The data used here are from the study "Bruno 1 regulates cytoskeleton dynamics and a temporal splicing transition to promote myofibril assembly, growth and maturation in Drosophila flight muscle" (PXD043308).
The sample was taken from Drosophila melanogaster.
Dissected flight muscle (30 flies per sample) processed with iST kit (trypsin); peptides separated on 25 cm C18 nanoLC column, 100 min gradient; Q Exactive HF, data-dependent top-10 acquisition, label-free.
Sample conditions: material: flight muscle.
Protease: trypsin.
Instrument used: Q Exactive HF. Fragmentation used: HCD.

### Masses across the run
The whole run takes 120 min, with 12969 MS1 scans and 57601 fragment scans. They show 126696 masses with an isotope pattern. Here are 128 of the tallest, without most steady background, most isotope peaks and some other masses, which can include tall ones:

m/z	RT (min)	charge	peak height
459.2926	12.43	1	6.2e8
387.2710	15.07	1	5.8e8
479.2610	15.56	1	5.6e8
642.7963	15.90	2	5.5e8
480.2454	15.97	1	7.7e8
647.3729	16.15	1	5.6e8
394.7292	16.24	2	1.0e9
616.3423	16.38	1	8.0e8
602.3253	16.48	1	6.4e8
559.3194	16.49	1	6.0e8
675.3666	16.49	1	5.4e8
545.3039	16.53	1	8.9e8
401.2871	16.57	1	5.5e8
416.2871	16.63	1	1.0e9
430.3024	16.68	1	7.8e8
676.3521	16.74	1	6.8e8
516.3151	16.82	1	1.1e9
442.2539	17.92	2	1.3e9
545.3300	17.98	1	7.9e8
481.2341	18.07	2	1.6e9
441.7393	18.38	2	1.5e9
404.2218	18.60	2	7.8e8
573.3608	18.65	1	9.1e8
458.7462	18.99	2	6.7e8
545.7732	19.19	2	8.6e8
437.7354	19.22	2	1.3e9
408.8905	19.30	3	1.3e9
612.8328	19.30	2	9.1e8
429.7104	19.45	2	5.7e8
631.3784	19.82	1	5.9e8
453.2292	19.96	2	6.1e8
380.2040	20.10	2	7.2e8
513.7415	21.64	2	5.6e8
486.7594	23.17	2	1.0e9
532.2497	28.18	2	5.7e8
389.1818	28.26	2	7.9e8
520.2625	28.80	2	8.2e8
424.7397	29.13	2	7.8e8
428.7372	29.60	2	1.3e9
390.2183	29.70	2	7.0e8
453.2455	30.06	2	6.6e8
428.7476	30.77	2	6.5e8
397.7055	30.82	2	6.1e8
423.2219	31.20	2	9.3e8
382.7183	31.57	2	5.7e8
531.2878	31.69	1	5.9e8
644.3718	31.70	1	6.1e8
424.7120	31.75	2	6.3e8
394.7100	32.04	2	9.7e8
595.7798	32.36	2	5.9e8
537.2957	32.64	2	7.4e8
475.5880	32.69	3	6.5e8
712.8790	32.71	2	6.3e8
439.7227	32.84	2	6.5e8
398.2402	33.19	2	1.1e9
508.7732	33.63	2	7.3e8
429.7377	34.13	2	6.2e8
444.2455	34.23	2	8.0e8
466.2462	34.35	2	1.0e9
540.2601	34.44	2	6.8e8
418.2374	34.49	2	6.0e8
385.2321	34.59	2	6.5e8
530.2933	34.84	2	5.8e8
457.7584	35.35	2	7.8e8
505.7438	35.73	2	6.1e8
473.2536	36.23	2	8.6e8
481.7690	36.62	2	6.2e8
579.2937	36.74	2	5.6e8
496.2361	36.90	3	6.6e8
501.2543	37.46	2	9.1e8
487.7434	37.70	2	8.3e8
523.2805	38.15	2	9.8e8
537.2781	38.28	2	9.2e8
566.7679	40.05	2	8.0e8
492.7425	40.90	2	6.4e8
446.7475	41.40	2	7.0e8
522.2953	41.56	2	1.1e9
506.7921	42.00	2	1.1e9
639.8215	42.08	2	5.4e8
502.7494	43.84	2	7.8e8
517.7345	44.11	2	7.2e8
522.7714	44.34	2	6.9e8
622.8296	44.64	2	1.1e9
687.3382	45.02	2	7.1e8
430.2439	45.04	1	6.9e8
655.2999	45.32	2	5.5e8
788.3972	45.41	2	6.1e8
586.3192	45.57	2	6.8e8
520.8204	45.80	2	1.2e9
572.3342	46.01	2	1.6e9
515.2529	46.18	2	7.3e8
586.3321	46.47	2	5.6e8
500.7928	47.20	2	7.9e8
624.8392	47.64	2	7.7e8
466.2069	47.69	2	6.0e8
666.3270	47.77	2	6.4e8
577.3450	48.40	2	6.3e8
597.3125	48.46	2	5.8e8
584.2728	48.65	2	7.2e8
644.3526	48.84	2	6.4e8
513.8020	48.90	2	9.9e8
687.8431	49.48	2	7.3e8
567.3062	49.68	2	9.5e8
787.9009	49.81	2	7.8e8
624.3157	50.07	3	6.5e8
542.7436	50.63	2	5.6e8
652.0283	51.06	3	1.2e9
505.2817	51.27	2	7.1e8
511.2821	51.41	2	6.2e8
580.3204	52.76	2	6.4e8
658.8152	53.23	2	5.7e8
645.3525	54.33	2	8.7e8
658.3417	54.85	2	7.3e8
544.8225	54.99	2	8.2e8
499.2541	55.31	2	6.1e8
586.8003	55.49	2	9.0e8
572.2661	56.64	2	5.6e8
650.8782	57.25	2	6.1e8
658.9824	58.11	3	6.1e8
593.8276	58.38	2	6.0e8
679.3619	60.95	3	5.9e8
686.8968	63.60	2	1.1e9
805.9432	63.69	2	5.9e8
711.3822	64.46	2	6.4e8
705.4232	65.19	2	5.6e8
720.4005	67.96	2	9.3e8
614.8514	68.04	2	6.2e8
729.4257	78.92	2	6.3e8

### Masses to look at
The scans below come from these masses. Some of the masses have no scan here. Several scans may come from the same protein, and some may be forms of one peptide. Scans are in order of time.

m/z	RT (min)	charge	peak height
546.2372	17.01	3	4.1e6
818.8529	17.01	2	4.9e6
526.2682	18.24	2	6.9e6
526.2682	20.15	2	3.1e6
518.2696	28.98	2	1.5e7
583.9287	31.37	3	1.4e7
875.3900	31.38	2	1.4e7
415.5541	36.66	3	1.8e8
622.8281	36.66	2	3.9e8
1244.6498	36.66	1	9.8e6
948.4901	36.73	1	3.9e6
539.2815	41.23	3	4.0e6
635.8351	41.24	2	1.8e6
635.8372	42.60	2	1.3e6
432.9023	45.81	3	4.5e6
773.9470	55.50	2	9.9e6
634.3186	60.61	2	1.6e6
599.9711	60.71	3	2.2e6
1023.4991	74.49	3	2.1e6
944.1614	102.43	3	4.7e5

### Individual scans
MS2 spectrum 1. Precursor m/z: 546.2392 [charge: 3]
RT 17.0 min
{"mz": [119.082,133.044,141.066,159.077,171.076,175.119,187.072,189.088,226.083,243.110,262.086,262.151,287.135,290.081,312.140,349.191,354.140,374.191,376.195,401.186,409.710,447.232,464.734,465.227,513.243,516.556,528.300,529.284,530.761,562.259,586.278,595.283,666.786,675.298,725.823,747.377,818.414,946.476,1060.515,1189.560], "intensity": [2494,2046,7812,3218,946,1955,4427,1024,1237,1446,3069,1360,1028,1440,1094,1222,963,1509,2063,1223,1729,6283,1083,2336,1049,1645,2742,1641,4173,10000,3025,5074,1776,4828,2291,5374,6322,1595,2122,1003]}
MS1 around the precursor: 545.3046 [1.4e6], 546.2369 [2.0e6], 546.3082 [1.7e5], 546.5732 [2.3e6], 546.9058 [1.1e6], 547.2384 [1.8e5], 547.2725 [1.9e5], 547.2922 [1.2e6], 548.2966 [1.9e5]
ID: ADTC[+57.0215]ENQAK[+57.0215]DANSR
Confidence in the match: 0.90
From: Tropomyosin-2 (Tm2, P09491)
Explained peaks: y5 562.259 | y7 818.414 | y4 447.232 | y6 747.377 | y10++ 595.283 | y11++ 675.298 | b2 187.072 | y9++ 530.761 | a2 159.077 | TC[+57.0215] internal 262.086 | y10-H2O++ 586.278 | y8-NH3++ 465.227 | y12++ 725.823 | y9 1060.515 | y3 376.195 | immonium C(cam) 133.044 | y1 175.119 | y11-NH3++ 666.786 | y7++ 409.710 | y8 946.476 | y6++ 374.191 | NQ internal 243.110 | C[+57.0215]E internal 290.081 | y2 262.151 | y8-H2O++ 464.734 | y10 1189.560

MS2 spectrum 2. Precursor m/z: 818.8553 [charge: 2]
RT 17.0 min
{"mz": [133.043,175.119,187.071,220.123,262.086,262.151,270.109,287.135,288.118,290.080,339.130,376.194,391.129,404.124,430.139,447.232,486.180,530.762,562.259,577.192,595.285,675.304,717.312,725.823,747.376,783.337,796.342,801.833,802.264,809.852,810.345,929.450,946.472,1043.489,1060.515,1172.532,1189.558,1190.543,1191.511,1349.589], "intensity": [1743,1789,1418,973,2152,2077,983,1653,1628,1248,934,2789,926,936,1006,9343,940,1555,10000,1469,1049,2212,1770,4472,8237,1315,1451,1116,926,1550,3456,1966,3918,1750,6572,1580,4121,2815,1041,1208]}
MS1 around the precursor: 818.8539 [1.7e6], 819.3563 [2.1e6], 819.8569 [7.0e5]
Same neutral mass as scan 1, at another charge and at about the same time. Recurring here: scan 1's y6, y8, y9, y9++, y10, y10++, y11++ and y12++.
ID: ADTC[+57.0215]ENQAK[+57.0215]DANSR
Confidence in the match: 0.90
From: Tropomyosin-2 (Tm2, P09491)
Explained peaks: y5 562.259 | y4 447.232 | y6 747.376 | y9 1060.515 | y12++ 725.823 | y10 1189.558 | y8 946.472 | precursor-NH3++ 810.345 | y3 376.194 | y11++ 675.304 | TC[+57.0215] internal 262.086 | y2 262.151 | y8-NH3 929.450 | y1 175.119 | y12-NH3++ 717.312 | y9-NH3 1043.489 | immonium C(cam) 133.043 | b3 288.118 | y10-NH3 1172.532 | y9++ 530.762 | precursor-H2O++ 809.852 | b5 577.192 | b2 187.071 | y13++ 783.337 | C[+57.0215]E internal 290.080 | y11 1349.589 | y10++ 595.285 | b4-H2O 430.139 | b3-H2O 270.109 | C[+57.0215]EN internal 404.124 | TC[+57.0215]E internal 391.129 | b7-NH3 802.264

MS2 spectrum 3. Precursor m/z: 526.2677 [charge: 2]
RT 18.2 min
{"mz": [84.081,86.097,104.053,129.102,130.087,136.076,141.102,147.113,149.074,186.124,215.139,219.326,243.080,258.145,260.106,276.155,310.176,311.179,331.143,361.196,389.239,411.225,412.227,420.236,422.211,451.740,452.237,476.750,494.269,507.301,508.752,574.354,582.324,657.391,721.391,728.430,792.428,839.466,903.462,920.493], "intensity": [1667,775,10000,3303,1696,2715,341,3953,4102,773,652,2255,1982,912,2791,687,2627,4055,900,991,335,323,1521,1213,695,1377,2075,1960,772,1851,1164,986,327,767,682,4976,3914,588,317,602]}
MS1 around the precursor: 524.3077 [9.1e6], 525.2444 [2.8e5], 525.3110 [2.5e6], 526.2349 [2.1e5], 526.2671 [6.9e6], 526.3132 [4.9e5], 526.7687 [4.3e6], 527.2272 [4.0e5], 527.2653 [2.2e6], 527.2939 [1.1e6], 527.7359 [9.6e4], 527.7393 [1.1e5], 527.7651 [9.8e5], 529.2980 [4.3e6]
ID: MQAM[+15.9949]K[+57.0215]LEK
Confidence in the match: 0.75
Next best: none of these 0.25
From: Tropomyosin-2 (Tm2, P09491), if the peptide is right
Explained peaks: immonium M 104.053 | y6-CH4SO 728.430 | y1 147.113 | y6 792.428 | y1-H2O 129.102 | b2 260.106 | y7-NH3++ 452.237 | b2-NH3 243.080 | y1-NH3 130.087 | immonium K-NH3 84.081 | y7-H2O++ 451.740 | y5++ 361.196 | y4 574.354 | y2-H2O 258.145 | b3 331.143 | immonium L/I 86.097 | precursor-CH4SO++ 494.269 | y5-CH4SO 657.391 | y2 276.155 | y5 721.391 | y7 920.493 | y3 389.239 | y7-NH3 903.462

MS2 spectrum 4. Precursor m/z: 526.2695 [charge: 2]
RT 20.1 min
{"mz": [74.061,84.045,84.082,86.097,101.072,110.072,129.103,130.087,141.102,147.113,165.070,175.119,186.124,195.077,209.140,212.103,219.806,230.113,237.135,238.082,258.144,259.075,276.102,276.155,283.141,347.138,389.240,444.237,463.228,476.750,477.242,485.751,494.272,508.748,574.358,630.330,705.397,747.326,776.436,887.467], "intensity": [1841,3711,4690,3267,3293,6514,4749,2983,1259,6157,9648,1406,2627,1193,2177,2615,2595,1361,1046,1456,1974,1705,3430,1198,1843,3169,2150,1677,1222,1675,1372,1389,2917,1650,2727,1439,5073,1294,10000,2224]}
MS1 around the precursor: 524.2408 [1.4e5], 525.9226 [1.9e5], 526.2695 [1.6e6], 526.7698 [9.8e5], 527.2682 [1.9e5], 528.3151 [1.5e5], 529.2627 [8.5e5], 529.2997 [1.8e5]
ID: M[+15.9949]QAMK[+57.0215]LEK
Confidence in the match: 0.90
From: Tropomyosin-2 (Tm2, P09491)
Explained peaks: y6 776.436 | y1 147.113 | y5 705.397 | y1-H2O 129.103 | immonium K-NH3 84.082 | immonium E-H2O 84.045 | b2 276.102 | immonium Q 101.072 | immonium L/I 86.097 | b3 347.138 | y1-NH3 130.087 | precursor-CH4SO++ 494.272 | y4 574.358 | b2-CH4SO 212.103 | y7-NH3 887.467 | y3 389.240 | y2-H2O 258.144 | b3-CH4SO 283.141 | b2-NH3 259.075 | y7-NH3++ 444.237 | y2 276.155

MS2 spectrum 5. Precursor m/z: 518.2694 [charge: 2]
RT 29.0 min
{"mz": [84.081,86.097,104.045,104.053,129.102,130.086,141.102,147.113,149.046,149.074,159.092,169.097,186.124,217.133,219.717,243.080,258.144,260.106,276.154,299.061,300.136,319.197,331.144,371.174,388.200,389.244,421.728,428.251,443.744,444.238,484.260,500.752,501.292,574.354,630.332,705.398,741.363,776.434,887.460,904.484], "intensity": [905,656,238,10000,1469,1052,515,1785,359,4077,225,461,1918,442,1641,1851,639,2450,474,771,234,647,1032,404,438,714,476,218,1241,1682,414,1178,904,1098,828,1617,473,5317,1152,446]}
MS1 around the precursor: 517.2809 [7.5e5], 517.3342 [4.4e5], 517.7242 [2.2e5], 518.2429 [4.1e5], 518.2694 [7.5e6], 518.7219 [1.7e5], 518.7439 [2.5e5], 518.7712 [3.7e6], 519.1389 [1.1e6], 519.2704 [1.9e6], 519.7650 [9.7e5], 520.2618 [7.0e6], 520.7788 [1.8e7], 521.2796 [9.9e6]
Relative to scan 4, this peptide measures about 16.00 Da lighter. Shared peaks include scan 4's y1, y2, y3, y4, y5 and y6. Moved by the same mass: that scan's b2 to 260.106, b3 to 331.144.
ID: MQAMK[+57.0215]LEK
Confidence in the match: 0.75
Next best: none of these 0.25
From: Tropomyosin-2 (Tm2, P09491), if the peptide is right
Explained peaks: immonium M 104.053 | y6 776.434 | b2 260.106 | b2-NH3 243.080 | y1 147.113 | y7-NH3++ 444.238 | y5 705.398 | y1-H2O 129.102 | y7-H2O++ 443.744 | y7-NH3 887.460 | y4 574.354 | y1-NH3 130.086 | b3 331.144 | immonium K-NH3 84.081 | y3 389.244 | immonium L/I 86.097 | y2-H2O 258.144 | y2 276.154 | y7 904.484 | AMK[+57.0215] internal 388.200 | K[+57.0215]LE internal 428.251

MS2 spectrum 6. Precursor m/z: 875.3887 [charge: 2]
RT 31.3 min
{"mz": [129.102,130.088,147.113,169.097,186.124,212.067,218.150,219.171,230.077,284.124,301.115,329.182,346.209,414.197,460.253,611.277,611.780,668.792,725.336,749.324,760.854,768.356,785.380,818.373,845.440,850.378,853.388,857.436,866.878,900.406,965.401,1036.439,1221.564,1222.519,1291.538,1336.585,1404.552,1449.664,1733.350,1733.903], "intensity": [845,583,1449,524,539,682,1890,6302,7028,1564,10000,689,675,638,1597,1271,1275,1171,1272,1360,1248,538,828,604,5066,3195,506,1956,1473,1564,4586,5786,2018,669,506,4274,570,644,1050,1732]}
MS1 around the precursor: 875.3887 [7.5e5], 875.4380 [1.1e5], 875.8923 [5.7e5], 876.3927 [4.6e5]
ID: DNAIDK[+57.0215]ADTC[+57.0215]ENQAK
Confidence in the match: 0.75
Next best: none of these 0.25
From: Tropomyosin-2 (Tm2, P09491), if the peptide is right
Explained peaks: b3 301.115 | b2 230.077 | y9 1036.439 | y8 965.401 | y11 1336.585 | y7 850.378 | y10 1221.564 | y2 218.150 | y4 460.253 | b8 900.406 | precursor-NH3++ 866.878 | y1 147.113 | y6 749.324 | y10++ 13C 611.780 | y12++ 725.336 | y10++ 611.277 | y13++ 760.854 | y11++ 668.792 | y1-H2O 129.102 | b7 785.380 | y3-NH3 329.182 | b2-H2O 212.067 | y3 346.209 | y12 1449.664 | b4 414.197 | y1-NH3 130.088 | b7-NH3 768.356

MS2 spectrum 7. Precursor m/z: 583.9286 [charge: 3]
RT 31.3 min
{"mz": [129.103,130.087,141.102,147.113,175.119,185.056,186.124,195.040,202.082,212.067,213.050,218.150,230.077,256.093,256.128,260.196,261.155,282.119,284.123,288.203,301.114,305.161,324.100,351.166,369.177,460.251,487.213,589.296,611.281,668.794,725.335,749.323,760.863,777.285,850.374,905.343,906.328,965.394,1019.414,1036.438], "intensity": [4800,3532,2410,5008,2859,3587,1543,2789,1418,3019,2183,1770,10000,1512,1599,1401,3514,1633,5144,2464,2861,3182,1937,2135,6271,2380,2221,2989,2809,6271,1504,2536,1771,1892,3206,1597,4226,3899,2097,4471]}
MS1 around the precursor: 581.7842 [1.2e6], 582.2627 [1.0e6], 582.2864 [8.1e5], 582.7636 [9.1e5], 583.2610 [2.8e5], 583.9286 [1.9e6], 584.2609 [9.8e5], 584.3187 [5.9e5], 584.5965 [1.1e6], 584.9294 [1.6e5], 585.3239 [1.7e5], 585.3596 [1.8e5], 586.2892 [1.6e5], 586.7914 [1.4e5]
ID: DNAIDK[+57.0215]ADTC[+57.0215]ENQAK
Confidence in the match: 0.90
From: Tropomyosin-2 (Tm2, P09491)
Explained peaks: b2 230.077 | y11++ 668.794 | y1 147.113 | y1-H2O 129.103 | y9 1036.438 | y8 965.394 | y1-NH3 130.087 | y7 850.374 | b2-H2O 212.067 | y5 589.296 | b3 301.114 | y10++ 611.281 | y6 749.323 | y4 460.251 | DK[+57.0215]AD internal 487.213 | b2-NH3 213.050 | y9-NH3 1019.414 | y13++ 760.863 | y2 218.150 | y12++ 725.335 | a2 202.082

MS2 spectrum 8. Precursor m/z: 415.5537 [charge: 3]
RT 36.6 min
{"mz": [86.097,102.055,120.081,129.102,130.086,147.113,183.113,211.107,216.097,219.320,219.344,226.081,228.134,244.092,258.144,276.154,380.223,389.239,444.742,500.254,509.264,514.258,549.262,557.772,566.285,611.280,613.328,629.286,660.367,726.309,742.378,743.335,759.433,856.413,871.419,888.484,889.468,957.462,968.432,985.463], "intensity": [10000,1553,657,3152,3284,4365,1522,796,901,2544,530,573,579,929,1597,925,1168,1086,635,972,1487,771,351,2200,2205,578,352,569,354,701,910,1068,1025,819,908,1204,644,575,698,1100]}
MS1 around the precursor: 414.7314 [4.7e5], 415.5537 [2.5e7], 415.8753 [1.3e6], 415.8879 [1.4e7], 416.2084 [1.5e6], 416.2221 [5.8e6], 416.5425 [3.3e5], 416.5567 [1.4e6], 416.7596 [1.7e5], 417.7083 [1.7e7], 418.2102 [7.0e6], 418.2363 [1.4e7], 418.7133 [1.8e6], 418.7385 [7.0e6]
ID: LNEEVRDLEK
Confidence in the match: 0.99
From: Tropomyosin-2 (Tm2, P09491)
Explained peaks: immonium L/I 86.097 | y1 147.113 | y1-NH3 130.086 | y1-H2O 129.102 | y9++ 566.285 | y9-NH3++ 557.772 | y2-H2O 258.144 | immonium E 102.055 | y8++ 509.264 | y7 888.484 | y6++ 380.223 | y3 389.239 | y6 759.433 | y8-H2O++ 500.254 | NE internal 244.092 | y2 276.154 | NE-CO internal 216.097 | b7 856.413 | b2-NH3 211.107 | EEVR internal 514.258 | y7++ 444.742 | b2 228.134 | NE-H2O internal 226.081 | y5 660.367

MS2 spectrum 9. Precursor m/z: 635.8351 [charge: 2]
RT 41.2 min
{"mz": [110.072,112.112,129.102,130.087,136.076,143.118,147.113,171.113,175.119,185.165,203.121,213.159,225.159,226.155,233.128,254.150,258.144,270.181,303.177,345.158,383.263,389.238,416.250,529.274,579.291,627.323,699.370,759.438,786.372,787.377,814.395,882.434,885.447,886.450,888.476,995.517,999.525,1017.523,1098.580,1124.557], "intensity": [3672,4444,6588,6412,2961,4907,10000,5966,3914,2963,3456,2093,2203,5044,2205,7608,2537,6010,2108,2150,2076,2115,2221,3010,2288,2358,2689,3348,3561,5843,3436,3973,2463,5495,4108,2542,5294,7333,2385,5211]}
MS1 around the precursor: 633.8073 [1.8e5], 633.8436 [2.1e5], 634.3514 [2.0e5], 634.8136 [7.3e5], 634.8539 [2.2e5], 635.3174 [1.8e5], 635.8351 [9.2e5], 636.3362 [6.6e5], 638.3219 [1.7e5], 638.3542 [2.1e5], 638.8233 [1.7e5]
ID: not identified

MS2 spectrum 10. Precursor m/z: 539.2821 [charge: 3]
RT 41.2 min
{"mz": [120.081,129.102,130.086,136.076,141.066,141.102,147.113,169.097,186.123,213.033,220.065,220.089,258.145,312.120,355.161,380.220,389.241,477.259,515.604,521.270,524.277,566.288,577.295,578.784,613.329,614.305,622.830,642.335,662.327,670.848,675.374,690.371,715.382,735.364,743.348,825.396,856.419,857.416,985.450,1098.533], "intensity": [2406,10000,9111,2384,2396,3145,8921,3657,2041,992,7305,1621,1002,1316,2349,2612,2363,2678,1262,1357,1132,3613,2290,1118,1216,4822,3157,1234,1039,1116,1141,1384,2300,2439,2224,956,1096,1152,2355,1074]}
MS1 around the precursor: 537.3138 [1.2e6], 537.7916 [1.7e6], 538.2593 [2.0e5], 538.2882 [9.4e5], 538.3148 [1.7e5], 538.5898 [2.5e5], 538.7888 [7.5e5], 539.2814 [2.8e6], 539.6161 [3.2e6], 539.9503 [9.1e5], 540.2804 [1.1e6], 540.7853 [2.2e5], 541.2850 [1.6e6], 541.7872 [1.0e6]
Relative to scan 8, the neutral mass is about 371.19 Da heavier. Recurring here: scan 8's y1, y3, y6++ and y9++.
ID: ADK[+57.0215]LNEEVRDLEK
Confidence in the match: 0.70
Next best: none of these 0.30
From: Tropomyosin-2 (Tm2, P09491), if the peptide is right
Explained peaks: y1-H2O 129.102 | y1-NH3 130.086 | y1 147.113 | b10++ 614.305 | y9++ 566.288 | y10++ 622.830 | y11+++ 477.259 | y6++ 380.220 | b12++ 735.364 | y3 389.241 | b3-NH3 355.161 | y11++ 715.382 | y12+++ 515.604 | b7 857.416 | b11++ 670.848 | b11-NH3++ 662.327 | y2-H2O 258.145

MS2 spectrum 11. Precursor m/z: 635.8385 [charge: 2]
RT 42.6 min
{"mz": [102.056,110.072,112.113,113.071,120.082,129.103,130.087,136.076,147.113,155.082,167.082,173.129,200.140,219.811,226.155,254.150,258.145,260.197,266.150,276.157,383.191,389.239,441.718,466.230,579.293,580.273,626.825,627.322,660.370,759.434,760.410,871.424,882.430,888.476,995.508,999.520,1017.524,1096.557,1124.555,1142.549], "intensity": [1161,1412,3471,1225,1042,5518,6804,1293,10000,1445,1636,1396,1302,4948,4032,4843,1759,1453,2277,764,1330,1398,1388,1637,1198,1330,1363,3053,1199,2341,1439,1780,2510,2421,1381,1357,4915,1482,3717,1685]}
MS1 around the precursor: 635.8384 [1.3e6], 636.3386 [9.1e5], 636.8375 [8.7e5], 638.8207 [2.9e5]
ID: unknown

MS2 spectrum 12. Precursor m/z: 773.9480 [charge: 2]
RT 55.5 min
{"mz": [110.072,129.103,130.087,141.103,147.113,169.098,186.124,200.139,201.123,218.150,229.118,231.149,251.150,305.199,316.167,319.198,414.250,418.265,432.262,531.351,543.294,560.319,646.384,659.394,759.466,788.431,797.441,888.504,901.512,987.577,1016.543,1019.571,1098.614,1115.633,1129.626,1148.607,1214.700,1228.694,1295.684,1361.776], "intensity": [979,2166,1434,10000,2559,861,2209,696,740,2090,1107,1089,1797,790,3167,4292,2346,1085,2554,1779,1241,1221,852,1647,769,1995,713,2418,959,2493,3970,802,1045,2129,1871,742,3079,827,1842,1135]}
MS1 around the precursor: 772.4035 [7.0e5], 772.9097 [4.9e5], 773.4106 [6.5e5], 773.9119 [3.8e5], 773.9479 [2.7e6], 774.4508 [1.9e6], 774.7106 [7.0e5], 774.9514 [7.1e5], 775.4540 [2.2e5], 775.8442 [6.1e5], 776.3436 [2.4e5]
ID: K[+57.0215]FVQVEIDLVTAK
Confidence in the match: 0.50
Next best: [+57.0215]-KFVQVEIDLVTAK 0.40
The peaks do not settle the modification site.
From: Tropomyosin-2 (Tm2, P09491)
Explained peaks, assuming the first: y3 319.198 | b8 1016.543 | b2-NH3 316.167 | y11 1214.700 | y1 147.113 | b3 432.262 | y9 987.577 | y8 888.504 | b3-H2O 414.250 | y1-H2O 129.103 | y10 1115.633 | y2 218.150 | b6 788.431 | b9 1129.626 | y5 531.351 | b5 659.394 | y1-NH3 130.087 | b4-NH3 543.294 | b4 560.319 | y12 1361.776 | VE internal 229.118 | y4 418.265 | y10-NH3 1098.614 | b7 901.512 | y6 646.384 | b10 1228.694 | a2 305.199 | y7 759.466 | y2-NH3 201.123 | y2-H2O 200.139

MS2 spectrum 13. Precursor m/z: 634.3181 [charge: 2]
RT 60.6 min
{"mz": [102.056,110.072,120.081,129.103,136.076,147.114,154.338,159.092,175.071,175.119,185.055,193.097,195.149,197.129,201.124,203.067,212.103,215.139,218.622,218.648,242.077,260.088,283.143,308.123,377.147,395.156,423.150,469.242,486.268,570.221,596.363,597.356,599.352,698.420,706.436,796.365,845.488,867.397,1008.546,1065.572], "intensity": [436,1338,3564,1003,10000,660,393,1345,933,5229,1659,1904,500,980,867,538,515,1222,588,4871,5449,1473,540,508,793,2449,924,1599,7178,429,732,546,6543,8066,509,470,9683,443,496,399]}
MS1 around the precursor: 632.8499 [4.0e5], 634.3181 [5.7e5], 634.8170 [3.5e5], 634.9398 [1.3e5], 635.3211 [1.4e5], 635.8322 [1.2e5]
ID: DSGYFVLPVDR
Confidence in the match: 0.99
From: FXNA-like protease (CG9416-PA, Q8MT48)
Explained peaks: immonium Y 136.076 | y7 845.488 | y6 698.420 | y4 486.268 | y5 599.352 | b3-H2O 242.077 | y1 175.119 | immonium F 120.081 | a4 395.156 | b2-H2O 185.055 | y4-NH3 469.242 | b3 260.088 | PV internal 197.129 | a2 175.071 | b4 423.150 | b2 203.067 | SGY internal 308.123 | y8 1008.546 | b5 570.221 | y9 1065.572

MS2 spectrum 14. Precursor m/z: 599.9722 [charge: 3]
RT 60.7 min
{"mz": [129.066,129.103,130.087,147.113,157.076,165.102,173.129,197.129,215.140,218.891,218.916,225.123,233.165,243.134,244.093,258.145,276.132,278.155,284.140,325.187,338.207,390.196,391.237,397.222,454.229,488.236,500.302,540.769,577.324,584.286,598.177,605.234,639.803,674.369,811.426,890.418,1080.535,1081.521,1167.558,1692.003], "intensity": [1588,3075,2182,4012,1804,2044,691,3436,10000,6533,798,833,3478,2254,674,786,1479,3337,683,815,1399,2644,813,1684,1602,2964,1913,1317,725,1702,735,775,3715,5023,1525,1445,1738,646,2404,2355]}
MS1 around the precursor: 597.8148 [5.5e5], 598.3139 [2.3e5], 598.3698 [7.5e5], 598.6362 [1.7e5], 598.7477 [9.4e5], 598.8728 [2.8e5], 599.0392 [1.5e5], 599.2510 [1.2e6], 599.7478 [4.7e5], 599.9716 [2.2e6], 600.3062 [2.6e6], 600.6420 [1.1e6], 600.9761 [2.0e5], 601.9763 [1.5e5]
ID: EILFQSGPDHPWLMK
Confidence in the match: 0.99
From: FXNA-like protease (CG9416-PA, Q8MT48)
Explained peaks: a2 215.140 | y5 674.369 | y1 147.113 | y11-NH3++ 639.803 | y2 278.155 | y1-H2O 129.103 | y10 1167.558 | b2 243.134 | y1-NH3 130.087 | y9 1080.535 | y10++ 584.286 | PWL internal 397.222 | y6 811.426 | b3-H2O 338.207 | y9++ 540.769 | b2-H2O 225.123 | y3 391.237 | y4 577.324 | PW internal 284.140

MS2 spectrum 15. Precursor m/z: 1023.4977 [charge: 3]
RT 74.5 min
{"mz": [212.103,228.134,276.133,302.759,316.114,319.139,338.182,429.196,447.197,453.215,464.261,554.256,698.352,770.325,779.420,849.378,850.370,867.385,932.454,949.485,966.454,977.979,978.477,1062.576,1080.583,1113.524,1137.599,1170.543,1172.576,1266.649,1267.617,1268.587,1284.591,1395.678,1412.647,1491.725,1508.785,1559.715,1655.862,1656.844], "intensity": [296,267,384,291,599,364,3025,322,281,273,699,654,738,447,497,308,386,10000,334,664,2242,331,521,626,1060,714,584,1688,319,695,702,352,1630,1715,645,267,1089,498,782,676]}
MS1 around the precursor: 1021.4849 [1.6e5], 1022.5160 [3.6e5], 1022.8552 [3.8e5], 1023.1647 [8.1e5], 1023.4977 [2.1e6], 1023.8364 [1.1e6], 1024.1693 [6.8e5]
ID: NIVHPFASTIGEELFQNGFVPSETDYR with an M+1 precursor
Confidence in the match: 0.99
From: FXNA-like protease (CG9416-PA, Q8MT48)
Explained peaks: y7 867.385 | y2 338.182 | y8 966.454 | b13 1395.678 | y10 1170.543 | y11 1284.591 | b14 1508.785 | b10 1080.583 | b15 1655.862 | b13++ 698.352 | y9 1113.524 | b4 464.261 | b12 1266.649 | b17++ 949.485 | y4 554.256 | y12 1412.647 | b10-H2O 1062.576 | GEE internal 316.114 | b11 1137.599 | b18++ 13C 978.477 | y13 1559.715 | b7 779.420 | y6 770.325 | y7-NH3 850.370 | FQ internal 276.133 | NGF internal 319.139 | b18++ 977.979 | IGEE internal 429.196 | y7-H2O 849.378 | FQNG internal 447.197 | y3 453.215 | b2 228.134

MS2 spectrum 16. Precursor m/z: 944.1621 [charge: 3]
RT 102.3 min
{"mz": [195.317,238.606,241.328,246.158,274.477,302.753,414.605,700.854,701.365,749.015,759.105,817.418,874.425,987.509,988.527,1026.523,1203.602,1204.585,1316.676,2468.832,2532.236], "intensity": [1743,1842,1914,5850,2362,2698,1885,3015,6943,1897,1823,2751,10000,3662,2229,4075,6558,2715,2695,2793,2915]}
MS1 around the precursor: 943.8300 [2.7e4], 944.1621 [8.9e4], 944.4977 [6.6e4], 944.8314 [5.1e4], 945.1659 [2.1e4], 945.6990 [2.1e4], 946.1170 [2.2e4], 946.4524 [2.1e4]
ID: VVGSAANEQVAVQFLLSEIGDIIDDAR with an M+1 precursor
Confidence in the match: 0.90
From: FXNA-like protease (CG9416-PA, Q8MT48)
Explained peaks: y8 874.425 | y11 1203.602 | y2 246.158 | b11 1026.523 | y9 987.509 | y7 817.418 | y12 1316.676 | y4++ 238.606

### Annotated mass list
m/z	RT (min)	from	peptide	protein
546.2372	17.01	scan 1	ADTC[+57.0215]ENQAK[+57.0215]DANSR	Tm2
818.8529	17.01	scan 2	ADTC[+57.0215]ENQAK[+57.0215]DANSR	Tm2
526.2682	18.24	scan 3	MQAM[+15.9949]K[+57.0215]LEK (uncertain)	Tm2, if the peptide is right
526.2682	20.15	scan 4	M[+15.9949]QAMK[+57.0215]LEK	Tm2
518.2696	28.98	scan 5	MQAMK[+57.0215]LEK (uncertain)	Tm2, if the peptide is right
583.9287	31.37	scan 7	DNAIDK[+57.0215]ADTC[+57.0215]ENQAK	Tm2
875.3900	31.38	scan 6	DNAIDK[+57.0215]ADTC[+57.0215]ENQAK (uncertain)	Tm2, if the peptide is right
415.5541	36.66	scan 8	LNEEVRDLEK	Tm2
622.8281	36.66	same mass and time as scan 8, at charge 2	LNEEVRDLEK	Tm2
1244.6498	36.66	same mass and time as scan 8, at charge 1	LNEEVRDLEK	Tm2
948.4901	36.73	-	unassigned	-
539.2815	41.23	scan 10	ADK[+57.0215]LNEEVRDLEK (uncertain)	Tm2, if the peptide is right
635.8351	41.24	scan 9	unassigned	-
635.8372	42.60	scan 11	unassigned	-
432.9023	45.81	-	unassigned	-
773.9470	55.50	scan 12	K[+57.0215]FVQVEIDLVTAK (site uncertain)	Tm2
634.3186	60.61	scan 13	DSGYFVLPVDR	FXNA-like protease (Q8MT48)
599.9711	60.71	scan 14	EILFQSGPDHPWLMK	FXNA-like protease (Q8MT48)
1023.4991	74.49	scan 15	NIVHPFASTIGEELFQNGFVPSETDYR with an M+1 precursor	FXNA-like protease (Q8MT48)
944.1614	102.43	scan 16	VVGSAANEQVAVQFLLSEIGDIIDDAR with an M+1 precursor	FXNA-like protease (Q8MT48)

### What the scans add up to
- Scans 1, 2, 4, 7, 8 and 12: 5 peptides of Tropomyosin-2 (Tm2, P09491). These scans cover residues 8-35 and 39-61 of its 284 residues. Scans 3, 5, 6 and 10 may belong here too.
- Scans 13, 14, 15 and 16: 4 peptides of FXNA-like protease (CG9416-PA, Q8MT48). These scans cover residues 79-105, 238-252, 257-283 and 660-670 of its 861 residues.